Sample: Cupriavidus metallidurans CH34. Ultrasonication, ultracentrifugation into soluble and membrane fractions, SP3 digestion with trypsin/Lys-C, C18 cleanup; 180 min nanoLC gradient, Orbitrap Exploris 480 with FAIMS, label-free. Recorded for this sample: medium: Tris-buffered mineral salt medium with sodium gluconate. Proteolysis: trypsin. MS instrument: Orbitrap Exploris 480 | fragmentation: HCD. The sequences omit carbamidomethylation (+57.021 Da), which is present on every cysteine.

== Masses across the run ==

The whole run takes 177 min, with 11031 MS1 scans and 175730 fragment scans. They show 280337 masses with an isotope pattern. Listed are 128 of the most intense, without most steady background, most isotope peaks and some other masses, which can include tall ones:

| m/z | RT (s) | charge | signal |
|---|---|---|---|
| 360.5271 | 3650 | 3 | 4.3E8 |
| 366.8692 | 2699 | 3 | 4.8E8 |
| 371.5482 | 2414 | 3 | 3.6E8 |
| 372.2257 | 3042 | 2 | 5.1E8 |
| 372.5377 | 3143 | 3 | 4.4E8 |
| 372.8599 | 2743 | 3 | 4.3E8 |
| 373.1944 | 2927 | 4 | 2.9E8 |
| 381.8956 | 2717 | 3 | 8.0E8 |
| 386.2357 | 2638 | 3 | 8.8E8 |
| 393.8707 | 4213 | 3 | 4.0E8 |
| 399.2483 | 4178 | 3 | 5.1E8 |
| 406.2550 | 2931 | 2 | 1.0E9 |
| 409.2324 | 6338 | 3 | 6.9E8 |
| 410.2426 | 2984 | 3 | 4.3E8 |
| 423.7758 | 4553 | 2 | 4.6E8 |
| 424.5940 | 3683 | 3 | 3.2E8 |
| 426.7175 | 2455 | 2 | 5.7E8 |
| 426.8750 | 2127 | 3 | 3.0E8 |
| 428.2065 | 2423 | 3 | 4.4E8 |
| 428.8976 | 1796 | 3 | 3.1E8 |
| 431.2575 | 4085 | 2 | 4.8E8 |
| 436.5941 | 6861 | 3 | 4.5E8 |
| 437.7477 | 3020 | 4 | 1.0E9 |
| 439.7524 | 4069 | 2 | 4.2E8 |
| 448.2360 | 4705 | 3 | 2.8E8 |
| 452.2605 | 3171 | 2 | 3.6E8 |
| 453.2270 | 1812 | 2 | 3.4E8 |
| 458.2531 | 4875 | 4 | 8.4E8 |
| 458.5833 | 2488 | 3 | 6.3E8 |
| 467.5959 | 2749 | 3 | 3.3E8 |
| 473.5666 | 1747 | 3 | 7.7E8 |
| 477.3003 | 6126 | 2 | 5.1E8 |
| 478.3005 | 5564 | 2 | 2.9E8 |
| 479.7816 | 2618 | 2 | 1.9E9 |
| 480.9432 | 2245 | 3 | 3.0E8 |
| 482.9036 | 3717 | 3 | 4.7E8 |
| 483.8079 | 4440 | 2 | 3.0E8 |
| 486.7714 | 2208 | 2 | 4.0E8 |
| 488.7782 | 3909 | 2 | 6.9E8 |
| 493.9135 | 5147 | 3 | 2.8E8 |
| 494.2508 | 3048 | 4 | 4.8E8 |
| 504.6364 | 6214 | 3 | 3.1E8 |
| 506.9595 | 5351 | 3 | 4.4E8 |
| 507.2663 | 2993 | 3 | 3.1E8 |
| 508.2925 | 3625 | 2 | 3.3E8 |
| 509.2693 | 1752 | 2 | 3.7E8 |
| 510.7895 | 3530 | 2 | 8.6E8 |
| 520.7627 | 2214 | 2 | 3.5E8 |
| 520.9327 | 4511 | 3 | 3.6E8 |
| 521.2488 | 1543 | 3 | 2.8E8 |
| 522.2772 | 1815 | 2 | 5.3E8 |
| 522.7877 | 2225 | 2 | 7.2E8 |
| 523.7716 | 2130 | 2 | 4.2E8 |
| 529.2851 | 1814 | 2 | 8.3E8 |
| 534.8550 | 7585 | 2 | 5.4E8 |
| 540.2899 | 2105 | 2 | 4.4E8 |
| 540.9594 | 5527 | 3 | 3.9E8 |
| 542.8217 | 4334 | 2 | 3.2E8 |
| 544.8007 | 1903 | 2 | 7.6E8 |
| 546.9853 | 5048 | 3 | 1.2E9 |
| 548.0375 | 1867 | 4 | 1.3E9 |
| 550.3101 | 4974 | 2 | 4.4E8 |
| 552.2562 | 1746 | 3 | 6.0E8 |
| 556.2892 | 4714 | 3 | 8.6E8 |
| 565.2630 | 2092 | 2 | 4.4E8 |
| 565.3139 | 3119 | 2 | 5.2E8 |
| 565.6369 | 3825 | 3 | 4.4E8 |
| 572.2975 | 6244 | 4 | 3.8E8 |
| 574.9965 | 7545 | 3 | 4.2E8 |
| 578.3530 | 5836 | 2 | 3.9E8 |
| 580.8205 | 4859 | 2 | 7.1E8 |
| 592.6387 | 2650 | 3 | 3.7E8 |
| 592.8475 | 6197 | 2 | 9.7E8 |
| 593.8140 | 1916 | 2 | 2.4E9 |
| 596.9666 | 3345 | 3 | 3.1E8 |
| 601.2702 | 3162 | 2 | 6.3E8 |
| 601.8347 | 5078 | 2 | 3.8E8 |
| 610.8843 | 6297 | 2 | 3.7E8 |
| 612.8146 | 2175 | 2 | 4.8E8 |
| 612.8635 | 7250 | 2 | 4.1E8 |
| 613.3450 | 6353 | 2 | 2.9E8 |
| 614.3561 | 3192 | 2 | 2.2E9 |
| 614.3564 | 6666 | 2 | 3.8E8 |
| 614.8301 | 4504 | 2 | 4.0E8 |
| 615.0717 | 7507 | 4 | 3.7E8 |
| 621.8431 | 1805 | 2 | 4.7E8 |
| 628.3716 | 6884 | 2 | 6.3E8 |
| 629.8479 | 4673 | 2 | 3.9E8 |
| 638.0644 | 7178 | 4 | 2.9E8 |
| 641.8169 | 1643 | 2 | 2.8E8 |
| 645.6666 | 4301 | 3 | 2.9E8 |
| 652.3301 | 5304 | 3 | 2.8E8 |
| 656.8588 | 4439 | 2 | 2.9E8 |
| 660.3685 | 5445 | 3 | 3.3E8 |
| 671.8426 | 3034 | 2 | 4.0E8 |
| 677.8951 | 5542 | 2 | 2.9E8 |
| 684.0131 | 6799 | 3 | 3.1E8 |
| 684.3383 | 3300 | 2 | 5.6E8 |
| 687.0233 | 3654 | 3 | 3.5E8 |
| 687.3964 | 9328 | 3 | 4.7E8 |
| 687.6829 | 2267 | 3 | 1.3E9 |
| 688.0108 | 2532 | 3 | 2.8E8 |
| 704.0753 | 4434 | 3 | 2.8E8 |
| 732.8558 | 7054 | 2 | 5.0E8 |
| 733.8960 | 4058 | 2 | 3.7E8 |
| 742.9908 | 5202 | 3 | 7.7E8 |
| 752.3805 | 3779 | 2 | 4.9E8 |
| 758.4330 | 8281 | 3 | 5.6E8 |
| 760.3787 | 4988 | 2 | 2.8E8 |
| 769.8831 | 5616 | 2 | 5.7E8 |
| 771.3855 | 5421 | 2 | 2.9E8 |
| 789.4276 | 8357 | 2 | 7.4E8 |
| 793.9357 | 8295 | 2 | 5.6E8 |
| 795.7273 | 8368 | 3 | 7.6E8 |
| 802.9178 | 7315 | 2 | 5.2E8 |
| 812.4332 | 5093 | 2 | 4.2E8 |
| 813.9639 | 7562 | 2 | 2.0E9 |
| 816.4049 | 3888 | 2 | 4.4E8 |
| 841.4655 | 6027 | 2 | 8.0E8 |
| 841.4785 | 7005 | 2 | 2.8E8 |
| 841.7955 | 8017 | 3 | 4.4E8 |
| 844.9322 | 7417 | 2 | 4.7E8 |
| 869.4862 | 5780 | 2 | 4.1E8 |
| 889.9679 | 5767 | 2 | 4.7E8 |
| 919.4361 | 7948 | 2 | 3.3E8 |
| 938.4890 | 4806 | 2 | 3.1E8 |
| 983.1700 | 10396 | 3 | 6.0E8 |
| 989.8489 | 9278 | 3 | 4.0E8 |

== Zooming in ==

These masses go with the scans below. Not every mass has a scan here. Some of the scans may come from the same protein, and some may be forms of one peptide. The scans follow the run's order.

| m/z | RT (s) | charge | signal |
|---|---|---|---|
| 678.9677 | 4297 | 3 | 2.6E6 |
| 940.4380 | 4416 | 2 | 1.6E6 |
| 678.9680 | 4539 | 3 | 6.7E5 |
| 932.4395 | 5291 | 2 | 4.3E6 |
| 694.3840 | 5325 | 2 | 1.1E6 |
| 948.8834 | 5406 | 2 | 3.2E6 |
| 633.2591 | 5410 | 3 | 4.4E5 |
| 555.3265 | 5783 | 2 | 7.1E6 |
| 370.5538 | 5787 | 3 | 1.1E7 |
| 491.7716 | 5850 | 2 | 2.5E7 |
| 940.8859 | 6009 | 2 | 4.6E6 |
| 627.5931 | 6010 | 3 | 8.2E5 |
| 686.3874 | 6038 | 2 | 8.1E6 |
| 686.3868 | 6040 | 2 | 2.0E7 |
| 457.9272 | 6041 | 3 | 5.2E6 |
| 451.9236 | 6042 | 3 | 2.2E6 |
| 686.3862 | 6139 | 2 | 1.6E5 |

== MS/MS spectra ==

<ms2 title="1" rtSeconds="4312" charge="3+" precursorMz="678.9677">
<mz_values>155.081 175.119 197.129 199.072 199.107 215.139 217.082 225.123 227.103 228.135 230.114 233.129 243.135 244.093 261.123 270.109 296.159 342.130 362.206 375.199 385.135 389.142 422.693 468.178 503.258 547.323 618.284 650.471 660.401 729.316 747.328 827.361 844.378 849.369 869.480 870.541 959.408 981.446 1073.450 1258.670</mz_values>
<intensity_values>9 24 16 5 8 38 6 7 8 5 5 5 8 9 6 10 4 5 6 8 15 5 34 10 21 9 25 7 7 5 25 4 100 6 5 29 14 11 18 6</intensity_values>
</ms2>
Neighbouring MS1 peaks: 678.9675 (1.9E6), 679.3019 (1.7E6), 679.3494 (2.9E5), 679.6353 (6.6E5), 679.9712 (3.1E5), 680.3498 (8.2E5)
Peak assignments: 844.378: y7; 215.139: a2; 422.693: y7^2+; 618.284: y5; 747.328: y6; 175.119: y1; 503.258: y4; 1073.450: y9; 959.408: y8; 244.093: internal-DQ; 227.103: internal-PE; 375.199: y3; 243.135: b2; 199.107: internal-PE-CO; 225.123: b2-H2O; 849.369: b8; 217.082: internal-SE; 729.316: y6-H2O; 228.135: internal-LN; 199.072: internal-SE-H2O; 342.130: internal-DPE; 296.159: b3-H2O; 827.361: y7-NH3
Possible identities:
#1 EIAN[Deamidated]GFSELNDPEDQAER (90%)
Source protein: Lysine--tRNA ligase (lysS, Q1LPK6)

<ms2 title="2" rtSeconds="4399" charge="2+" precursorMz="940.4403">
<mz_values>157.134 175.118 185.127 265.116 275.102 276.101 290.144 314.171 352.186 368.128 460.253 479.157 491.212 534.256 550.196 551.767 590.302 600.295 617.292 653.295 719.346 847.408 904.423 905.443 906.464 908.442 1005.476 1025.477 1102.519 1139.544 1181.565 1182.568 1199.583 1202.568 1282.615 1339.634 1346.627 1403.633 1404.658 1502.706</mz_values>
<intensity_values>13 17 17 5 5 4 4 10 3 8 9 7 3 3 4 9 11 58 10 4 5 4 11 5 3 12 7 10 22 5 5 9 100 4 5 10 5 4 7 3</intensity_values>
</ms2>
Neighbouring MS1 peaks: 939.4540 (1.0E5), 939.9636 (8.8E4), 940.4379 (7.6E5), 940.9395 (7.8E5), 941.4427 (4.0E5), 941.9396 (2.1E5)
Peak assignments: 1199.583: y12; 600.295: y12^2+; 1102.519: y11; 185.127: b2; 175.118: y1; 157.134: a2; 908.442: parent-CH4SO^2+; 904.423: y9; 1339.634: y14-CH4SO; 617.292: b6-CH4SO; 314.171: b3; 460.253: y4; 1182.568: y12-NH3; 551.767: y11^2+; 368.128: internal-YGM[Oxidation]; 1005.476: y10; 1282.615: y13-CH4SO; 1346.627: y13; 1181.565: y12-H2O; 290.144: y2; 847.408: y8; 1403.633: y14; 1502.706: y15-CH4SO; 534.256: b5
Possible identities:
#1 ALEYGM[Oxidation]PPTGGCGIGIDR (99%)
Source protein: Lysine--tRNA ligase (lysS, Q1LPK6)

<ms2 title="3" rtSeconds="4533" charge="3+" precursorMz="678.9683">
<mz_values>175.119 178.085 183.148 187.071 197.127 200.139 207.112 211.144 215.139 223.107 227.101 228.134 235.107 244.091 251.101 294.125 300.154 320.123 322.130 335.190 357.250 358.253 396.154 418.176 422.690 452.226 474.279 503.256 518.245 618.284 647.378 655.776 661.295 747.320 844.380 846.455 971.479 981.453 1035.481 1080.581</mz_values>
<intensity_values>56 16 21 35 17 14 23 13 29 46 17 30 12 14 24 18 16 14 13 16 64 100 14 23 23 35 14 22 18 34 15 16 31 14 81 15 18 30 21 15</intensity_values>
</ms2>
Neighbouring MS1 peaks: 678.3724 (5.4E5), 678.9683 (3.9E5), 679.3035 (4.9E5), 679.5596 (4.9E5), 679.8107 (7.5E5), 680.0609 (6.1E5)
The same precursor as scan 1, but 4 min later. Shared peaks include that scan's y1, y4, y5, y6, y7 and y7^2+.
Peak assignments: 844.380: y7; 175.119: y1; 618.284: y5; 215.139: a2; 422.690: y7^2+; 503.256: y4; 300.154: internal-IAN[Deamidated]; 320.123: internal-N[Deamidated]GF; 747.320: y6; 244.091: internal-AN[Deamidated]G
Possible identities:
#1 EIAN[Deamidated]GFSELNDPEDQAER (75%)
#2 EIANGFSELN[Deamidated]DPEDQAER (10%)
#3 other (15%)
Source protein: Lysine--tRNA ligase (lysS, Q1LPK6)

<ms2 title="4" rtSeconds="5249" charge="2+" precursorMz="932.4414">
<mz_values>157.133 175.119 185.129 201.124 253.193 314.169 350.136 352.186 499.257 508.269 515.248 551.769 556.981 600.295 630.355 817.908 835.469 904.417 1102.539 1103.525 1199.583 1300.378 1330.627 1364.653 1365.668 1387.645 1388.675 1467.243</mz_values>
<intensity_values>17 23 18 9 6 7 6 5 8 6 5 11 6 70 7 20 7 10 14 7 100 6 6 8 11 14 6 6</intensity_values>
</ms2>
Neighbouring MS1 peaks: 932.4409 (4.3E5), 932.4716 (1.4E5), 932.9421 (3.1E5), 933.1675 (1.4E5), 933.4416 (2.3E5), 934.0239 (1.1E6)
Relative to scan 2, this peptide measures about 16.00 Da lighter. The peaks in common include scan 2's b2, b3, y1, y11, y11^2+, y12 and y12^2+. Shifted by that mass: that scan's y13 to 1330.627, y14 to 1387.645.
Peak assignments: 1199.583: y12; 600.295: y12^2+; 175.119: y1; 185.129: b2; 157.133: a2; 1102.539: y11; 1387.645: y14; 551.769: y11^2+; 314.169: b3; 630.355: y6; 1330.627: y13; 350.136: internal-EYG
Possible identities:
#1 ALEYGMPPTGGCGIGIDR (99%)
Source protein: Lysine--tRNA ligase (lysS, Q1LPK6)

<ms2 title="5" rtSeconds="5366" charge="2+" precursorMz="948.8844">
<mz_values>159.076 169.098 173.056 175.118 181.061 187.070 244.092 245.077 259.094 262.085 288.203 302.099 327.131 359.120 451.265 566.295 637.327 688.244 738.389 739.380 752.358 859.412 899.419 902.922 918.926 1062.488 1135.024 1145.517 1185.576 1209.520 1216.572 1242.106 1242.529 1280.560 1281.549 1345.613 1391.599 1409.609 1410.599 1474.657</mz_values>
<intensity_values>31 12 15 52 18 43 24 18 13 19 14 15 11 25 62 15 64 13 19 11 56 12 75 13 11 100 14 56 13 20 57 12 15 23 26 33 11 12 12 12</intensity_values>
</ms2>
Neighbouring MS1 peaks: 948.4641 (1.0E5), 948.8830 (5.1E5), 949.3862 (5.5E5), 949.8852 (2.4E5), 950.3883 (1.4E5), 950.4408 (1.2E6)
Peak assignments: 1062.488: y8; 899.419: y7; 637.327: y5; 451.265: y3; 752.358: y6; 1145.517: y9-CH4SO; 175.118: y1; 187.070: b2; 159.076: a2; 359.120: b4; 244.092: b3; 1280.560: y10; 1209.520: y9; 245.077: internal-DE; 302.099: internal-GDE; 566.295: y4; 173.056: internal-GD; 288.203: y2; 688.244: b7; 259.094: internal-EE; 1409.609: y11; 1391.599: y11-H2O
Possible identities:
#1 DAGDEEAM[Oxidation]YFDADYIR (99%)
Source protein: Lysine--tRNA ligase (lysS, Q1LPK6)

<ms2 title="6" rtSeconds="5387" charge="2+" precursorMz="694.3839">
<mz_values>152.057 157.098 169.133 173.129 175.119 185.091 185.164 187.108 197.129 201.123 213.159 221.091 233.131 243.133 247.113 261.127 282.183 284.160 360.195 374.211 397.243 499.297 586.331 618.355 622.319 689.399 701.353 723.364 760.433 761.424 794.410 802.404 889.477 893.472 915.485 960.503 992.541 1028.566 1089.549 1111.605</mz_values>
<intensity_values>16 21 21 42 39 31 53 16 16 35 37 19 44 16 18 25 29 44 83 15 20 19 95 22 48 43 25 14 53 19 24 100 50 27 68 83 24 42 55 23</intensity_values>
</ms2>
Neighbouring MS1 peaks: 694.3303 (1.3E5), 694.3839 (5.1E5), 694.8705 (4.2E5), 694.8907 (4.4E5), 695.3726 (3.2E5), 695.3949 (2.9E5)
Peak assignments: 802.404: y7; 586.331: y5; 360.195: b3; 915.485: y8; 185.164: a2; 889.477: b8; 233.131: internal-M[Oxidation]L-CO; 1028.566: y9; 175.119: y1; 213.159: b2; 185.091: internal-SP; 261.127: internal-M[Oxidation]L; 701.353: y6; 1111.605: y10-CH4SO; 157.098: internal-SP-CO; 499.297: y4; 247.113: internal-VM[Oxidation]; 374.211: internal-M[Oxidation]LL
Possible identities:
#1 LVM[Oxidation]LLTDSPNIR (99%)
Source protein: Lysine--tRNA ligase (lysS, Q1LPK6)

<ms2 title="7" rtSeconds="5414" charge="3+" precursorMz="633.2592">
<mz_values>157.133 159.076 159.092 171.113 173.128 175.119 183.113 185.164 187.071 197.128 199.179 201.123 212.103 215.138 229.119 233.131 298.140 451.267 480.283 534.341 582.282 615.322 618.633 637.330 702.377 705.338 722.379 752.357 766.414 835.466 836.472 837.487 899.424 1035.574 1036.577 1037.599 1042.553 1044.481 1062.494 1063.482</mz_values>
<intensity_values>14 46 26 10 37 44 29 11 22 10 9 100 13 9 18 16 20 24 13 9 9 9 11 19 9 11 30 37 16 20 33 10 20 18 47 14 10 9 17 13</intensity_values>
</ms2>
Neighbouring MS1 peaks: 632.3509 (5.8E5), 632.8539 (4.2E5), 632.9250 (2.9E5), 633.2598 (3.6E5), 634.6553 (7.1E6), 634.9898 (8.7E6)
Peak assignments: 159.076: a2; 175.119: y1; 752.357: y6; 451.267: y3; 187.071: b2; 899.424: y7; 637.330: y5; 1062.494: y8; 1044.481: y8-H2O
Possible identities:
#1 DAGDEEAM[Oxidation]YFDADYIR with an M+1 precursor (90%)
Source protein: Lysine--tRNA ligase (lysS, Q1LPK6)

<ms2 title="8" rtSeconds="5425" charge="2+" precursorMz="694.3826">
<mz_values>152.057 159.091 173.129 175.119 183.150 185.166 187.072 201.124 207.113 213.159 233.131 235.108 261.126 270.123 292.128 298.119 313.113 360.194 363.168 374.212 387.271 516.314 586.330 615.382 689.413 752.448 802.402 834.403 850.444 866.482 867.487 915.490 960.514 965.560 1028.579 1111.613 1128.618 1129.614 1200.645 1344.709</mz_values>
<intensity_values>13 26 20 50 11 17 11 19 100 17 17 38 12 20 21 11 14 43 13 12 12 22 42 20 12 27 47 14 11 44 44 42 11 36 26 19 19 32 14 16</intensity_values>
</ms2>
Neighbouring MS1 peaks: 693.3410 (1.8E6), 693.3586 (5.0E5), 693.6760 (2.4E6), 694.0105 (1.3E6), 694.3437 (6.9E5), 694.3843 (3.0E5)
Same precursor as scan 6. Recurring here: scan 6's b2, b3, y1, y5, y7, y8 and y9.
Peak assignments: 175.119: y1; 802.402: y7; 360.194: b3; 586.330: y5; 915.490: y8; 1028.579: y9; 1111.613: y10-CH4SO; 185.166: a2; 213.159: b2; 374.212: internal-M[Oxidation]LL
Possible identities:
#1 LVM[Oxidation]LLTDSPNIR (99%)
Source protein: Lysine--tRNA ligase (lysS, Q1LPK6)
Probable second peptide in the scan: AYQWADGSAYVNHVELVR [z=3] - 235.108: b2; 363.168: b3; 387.271: y3; 516.314: y4; 615.382: y5; 866.482: y7; 1128.618: y9

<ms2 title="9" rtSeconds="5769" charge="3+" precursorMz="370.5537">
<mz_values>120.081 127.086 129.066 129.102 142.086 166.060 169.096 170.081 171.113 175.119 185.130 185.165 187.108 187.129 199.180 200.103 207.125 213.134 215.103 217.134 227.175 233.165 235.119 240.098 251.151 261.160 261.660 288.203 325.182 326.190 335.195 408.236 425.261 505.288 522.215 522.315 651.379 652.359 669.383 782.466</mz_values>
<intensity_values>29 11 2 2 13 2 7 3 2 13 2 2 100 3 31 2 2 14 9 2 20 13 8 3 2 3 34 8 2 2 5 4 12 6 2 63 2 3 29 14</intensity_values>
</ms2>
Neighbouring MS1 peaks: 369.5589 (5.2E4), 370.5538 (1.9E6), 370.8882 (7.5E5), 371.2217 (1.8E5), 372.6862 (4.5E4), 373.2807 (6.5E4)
Peak assignments: 187.108: a2; 522.315: y4; 261.660: y4^2+; 199.180: internal-IL-CO; 120.081: imm(F); 669.383: y5; 227.175: internal-IL; 782.466: y6; 213.134: y3^2+; 175.119: y1; 233.165: internal-LF-CO; 425.261: y3; 215.103: b2; 235.119: internal-PH; 288.203: y2; 505.288: y4-NH3; 335.195: y5^2+; 408.236: y3-NH3; 652.359: y5-NH3; 261.160: internal-LF; 207.125: internal-PH-CO; 251.151: internal-HL
Possible identities:
#1 DVILFPHLR (99%)
Source protein: Lysine--tRNA ligase (lysS, Q1LPK6)

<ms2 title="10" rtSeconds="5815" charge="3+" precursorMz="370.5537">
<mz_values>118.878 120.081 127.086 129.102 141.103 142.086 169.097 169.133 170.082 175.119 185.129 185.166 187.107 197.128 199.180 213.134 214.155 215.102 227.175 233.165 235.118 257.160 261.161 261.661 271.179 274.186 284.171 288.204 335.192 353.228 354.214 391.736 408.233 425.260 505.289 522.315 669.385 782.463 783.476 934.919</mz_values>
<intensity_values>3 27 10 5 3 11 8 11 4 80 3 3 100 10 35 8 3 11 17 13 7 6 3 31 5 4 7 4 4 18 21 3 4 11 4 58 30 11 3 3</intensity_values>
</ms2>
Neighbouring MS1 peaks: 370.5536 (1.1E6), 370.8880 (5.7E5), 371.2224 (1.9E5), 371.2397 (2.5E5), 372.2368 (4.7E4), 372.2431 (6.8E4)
Same precursor as scan 9. The peaks in common include scan 9's y2, y3, y3^2+, y4, y4^2+, y5, y5^2+ and y6.
Peak assignments: 187.107: a2; 175.119: y1; 522.315: y4; 199.180: internal-IL-CO; 261.661: y4^2+; 669.385: y5; 120.081: imm(F); 227.175: internal-IL; 233.165: internal-LF-CO; 425.260: y3; 782.463: y6; 215.102: b2; 213.134: y3^2+; 235.118: internal-PH; 271.179: y2-NH3; 505.289: y4-NH3; 288.204: y2; 335.192: y5^2+; 408.233: y3-NH3; 391.736: y6^2+; 261.161: internal-LF
Possible identities:
#1 DVILFPHLR (99%)
Source protein: Lysine--tRNA ligase (lysS, Q1LPK6)

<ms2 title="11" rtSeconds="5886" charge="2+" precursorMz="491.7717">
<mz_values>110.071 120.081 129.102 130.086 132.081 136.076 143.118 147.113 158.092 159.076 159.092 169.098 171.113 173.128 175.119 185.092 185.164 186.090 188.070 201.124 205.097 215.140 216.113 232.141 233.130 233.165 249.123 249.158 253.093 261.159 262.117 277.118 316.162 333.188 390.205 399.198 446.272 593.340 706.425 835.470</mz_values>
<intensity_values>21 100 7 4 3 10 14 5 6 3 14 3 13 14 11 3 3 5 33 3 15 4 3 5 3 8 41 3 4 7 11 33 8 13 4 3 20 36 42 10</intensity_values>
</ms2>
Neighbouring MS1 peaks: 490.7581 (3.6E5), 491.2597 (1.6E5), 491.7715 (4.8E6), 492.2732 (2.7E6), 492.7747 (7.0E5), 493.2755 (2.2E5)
Peak assignments: 120.081: imm(F); 706.425: y6; 249.123: a2; 593.340: y5; 277.118: b2; 446.272: y4; 333.188: y3; 175.119: y1; 835.470: y7; 233.165: internal-LF-CO; 316.162: y3-NH3; 261.159: internal-LF; 158.092: y1-NH3; 232.141: y2; 215.140: internal-IT; 390.205: b3; 159.076: internal-TG
Possible identities:
#1 FELFITGR (99%)
Source protein: Lysine--tRNA ligase (lysS, Q1LPK6)

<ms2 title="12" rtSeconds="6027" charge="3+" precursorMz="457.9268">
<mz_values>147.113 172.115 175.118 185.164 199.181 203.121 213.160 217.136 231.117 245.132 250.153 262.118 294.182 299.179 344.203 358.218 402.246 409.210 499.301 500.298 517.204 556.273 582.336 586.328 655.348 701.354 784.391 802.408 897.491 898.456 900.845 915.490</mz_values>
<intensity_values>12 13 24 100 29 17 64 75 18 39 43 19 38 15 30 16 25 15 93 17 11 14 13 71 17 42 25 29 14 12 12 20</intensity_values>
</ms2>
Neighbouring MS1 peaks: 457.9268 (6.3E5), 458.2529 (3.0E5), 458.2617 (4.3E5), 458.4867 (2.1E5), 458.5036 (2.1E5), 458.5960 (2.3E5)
Relative to scan 8, the neutral mass is about 15.99 Da lighter. Recurring here: scan 8's b2, y1, y5, y7 and y8. Moved by the same mass: scan 8's b3 to 344.203.
Peak assignments: 185.164: a2; 499.301: y4; 217.136: internal-ML-CO; 586.328: y5; 213.160: b2; 250.153: y4^2+; 701.354: y6; 245.132: internal-ML; 344.203: b3; 802.408: y7; 402.246: y3; 784.391: y7-H2O; 175.118: y1; 915.490: y8; 231.117: internal-VM; 203.121: internal-VM-CO; 358.218: internal-MLL; 897.491: y8-H2O; 898.456: y8-NH3
Possible identities:
#1 LVMLLTDSPNIR (99%)
Source protein: Lysine--tRNA ligase (lysS, Q1LPK6)

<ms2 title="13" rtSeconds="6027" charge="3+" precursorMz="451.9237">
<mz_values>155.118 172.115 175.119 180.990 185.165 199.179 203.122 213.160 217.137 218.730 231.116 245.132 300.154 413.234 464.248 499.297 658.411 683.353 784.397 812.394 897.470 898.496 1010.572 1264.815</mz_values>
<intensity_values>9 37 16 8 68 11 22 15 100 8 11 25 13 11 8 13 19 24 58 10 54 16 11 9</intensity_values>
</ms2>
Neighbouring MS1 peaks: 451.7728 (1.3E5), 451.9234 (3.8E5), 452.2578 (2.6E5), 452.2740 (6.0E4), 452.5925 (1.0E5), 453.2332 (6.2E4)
Peak assignments: 217.137: internal-ML-CO; 185.165: a2; 784.397: y7; 897.470: y8; 245.132: internal-ML; 683.353: y6; 203.122: internal-VM-CO; 175.119: y1; 213.160: b2; 499.297: y4; 231.116: internal-VM; 1010.572: y9
Possible identities:
#1 LVMLLTD[Dehydrated]SPNIR (45%)
#2 LVMLLTDS[Dehydrated]PNIR (40%)
#3 other (15%)
These differ only in where the modification sits.
Source protein: Lysine--tRNA ligase (lysS, Q1LPK6)

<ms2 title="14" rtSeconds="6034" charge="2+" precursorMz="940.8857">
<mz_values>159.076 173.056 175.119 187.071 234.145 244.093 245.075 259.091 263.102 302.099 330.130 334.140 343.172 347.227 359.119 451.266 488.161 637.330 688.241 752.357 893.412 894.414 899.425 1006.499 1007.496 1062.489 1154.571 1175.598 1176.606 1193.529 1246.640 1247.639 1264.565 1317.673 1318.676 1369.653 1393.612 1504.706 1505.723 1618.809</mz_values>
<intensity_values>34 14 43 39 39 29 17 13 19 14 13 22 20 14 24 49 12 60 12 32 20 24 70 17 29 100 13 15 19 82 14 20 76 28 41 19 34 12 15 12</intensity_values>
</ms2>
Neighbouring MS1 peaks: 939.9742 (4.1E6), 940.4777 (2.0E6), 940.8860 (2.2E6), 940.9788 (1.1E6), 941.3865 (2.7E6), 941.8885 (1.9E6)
Compared with scan 5, this peptide measures about 16.00 Da lighter. Shared peaks include scan 5's b4, b7, y1, y3, y5, y6, y7 and y8. Moved by the same mass: scan 5's y9 to 1193.529, y10 to 1264.565, y11 to 1393.612.
Peak assignments: 1062.489: y8; 1193.529: y9; 1264.565: y10; 899.425: y7; 637.330: y5; 451.266: y3; 175.119: y1; 187.071: b2; 1393.612: y11; 159.076: a2; 752.357: y6; 244.093: b3; 359.119: b4; 334.140: internal-FDA; 263.102: internal-FD; 245.075: internal-DE; 302.099: internal-GDE; 173.056: internal-GD; 259.091: internal-EE; 330.130: internal-EEA; 688.241: b7; 488.161: b5
Possible identities:
#1 DAGDEEAMYFDADYIR (99%)
Source protein: Lysine--tRNA ligase (lysS, Q1LPK6)

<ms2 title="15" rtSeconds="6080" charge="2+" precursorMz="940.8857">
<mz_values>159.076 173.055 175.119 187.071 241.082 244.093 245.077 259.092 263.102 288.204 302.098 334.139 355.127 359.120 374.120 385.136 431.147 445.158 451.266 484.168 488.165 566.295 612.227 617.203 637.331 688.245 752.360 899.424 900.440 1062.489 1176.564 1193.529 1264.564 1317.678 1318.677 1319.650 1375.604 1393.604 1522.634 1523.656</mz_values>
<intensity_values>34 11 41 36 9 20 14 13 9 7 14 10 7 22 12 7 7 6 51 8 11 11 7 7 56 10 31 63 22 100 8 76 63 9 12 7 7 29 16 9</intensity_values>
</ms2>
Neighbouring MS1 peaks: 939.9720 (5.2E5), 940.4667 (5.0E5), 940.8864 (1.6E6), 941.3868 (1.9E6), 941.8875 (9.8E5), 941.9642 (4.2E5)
The same precursor as scan 14. Shared peaks include that scan's y3, y5, y6, y7, y8, y9, y10 and y11.
Peak assignments: 1062.489: y8; 1193.529: y9; 1264.564: y10; 899.424: y7; 637.331: y5; 451.266: y3; 175.119: y1; 187.071: b2; 159.076: a2; 752.360: y6; 1393.604: y11; 359.120: b4; 244.093: b3; 245.077: internal-DE; 302.098: internal-GDE; 259.092: internal-EE; 374.120: internal-DEE; 566.295: y4; 173.055: internal-GD; 488.165: b5; 688.245: b7; 334.139: internal-FDA; 263.102: internal-FD; 241.082: internal-EE-H2O; 288.204: y2; 617.203: b6; 1375.604: y11-H2O; 445.158: internal-DEEA
Possible identities:
#1 DAGDEEAMYFDADYIR (99%)
Source protein: Lysine--tRNA ligase (lysS, Q1LPK6)

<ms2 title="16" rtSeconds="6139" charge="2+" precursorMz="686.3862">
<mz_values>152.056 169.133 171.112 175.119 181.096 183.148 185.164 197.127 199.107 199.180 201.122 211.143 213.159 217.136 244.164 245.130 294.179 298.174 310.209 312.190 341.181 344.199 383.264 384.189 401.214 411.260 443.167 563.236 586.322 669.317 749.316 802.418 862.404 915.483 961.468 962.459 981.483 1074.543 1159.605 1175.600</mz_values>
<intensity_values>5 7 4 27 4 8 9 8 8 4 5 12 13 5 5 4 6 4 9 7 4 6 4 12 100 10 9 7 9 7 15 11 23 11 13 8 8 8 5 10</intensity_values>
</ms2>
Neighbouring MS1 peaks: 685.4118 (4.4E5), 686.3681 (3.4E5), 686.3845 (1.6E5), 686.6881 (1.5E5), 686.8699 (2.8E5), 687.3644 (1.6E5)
The same neutral mass as scan 12, at another charge, but 2 min later. The peaks in common include scan 12's b2, b3, y1, y5, y7 and y8.
Peak assignments: 175.119: y1; 213.159: b2; 915.483: y8; 802.418: y7; 586.322: y5; 185.164: a2; 344.199: b3; 1159.605: y10
Possible identities:
#1 LVMLLTDSPNIR (99%)
Source protein: Lysine--tRNA ligase (lysS, Q1LPK6)
Probable second peptide in the scan: VPTLVIWGESDR [z=2] - 197.127: b2; 298.174: b3; 411.260: b4; 749.316: y6; 862.404: y7; 961.468: y8; 1175.600: y10

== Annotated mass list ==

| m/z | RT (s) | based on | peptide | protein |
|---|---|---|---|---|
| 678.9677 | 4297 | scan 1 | EIAN[Deamidated]GFSELNDPEDQAER | lysS |
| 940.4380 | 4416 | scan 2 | ALEYGM[Oxidation]PPTGGCGIGIDR | lysS |
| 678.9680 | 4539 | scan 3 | EIAN[Deamidated]GFSELNDPEDQAER (uncertain) | lysS |
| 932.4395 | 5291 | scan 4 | ALEYGMPPTGGCGIGIDR | lysS |
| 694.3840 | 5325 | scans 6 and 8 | LVM[Oxidation]LLTDSPNIR | lysS |
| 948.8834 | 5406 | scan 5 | DAGDEEAM[Oxidation]YFDADYIR | lysS |
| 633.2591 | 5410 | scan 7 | DAGDEEAM[Oxidation]YFDADYIR with an M+1 precursor | lysS |
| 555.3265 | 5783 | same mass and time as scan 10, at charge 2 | DVILFPHLR | lysS |
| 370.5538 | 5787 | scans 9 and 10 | DVILFPHLR | lysS |
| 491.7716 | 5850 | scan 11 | FELFITGR | lysS |
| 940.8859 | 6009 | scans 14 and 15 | DAGDEEAMYFDADYIR | lysS |
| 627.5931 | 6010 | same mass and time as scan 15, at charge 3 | DAGDEEAMYFDADYIR | lysS |
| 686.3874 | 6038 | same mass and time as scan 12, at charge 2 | LVMLLTDSPNIR | lysS |
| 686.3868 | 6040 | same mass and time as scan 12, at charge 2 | LVMLLTDSPNIR | lysS |
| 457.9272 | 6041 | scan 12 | LVMLLTDSPNIR | lysS |
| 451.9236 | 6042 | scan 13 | LVMLLTD[Dehydrated]SPNIR (site uncertain) | lysS |
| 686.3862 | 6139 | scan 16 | LVMLLTDSPNIR | lysS |

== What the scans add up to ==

- Scans 1, 2, 3, 4, 5, 6, 7, 8, 9, 10, 11, 12, 13, 14, 15 and 16: 6 peptides of Lysine--tRNA ligase (lysS, Q1LPK6). These scans cover residues 424-449 and 458-512 of its 515 residues.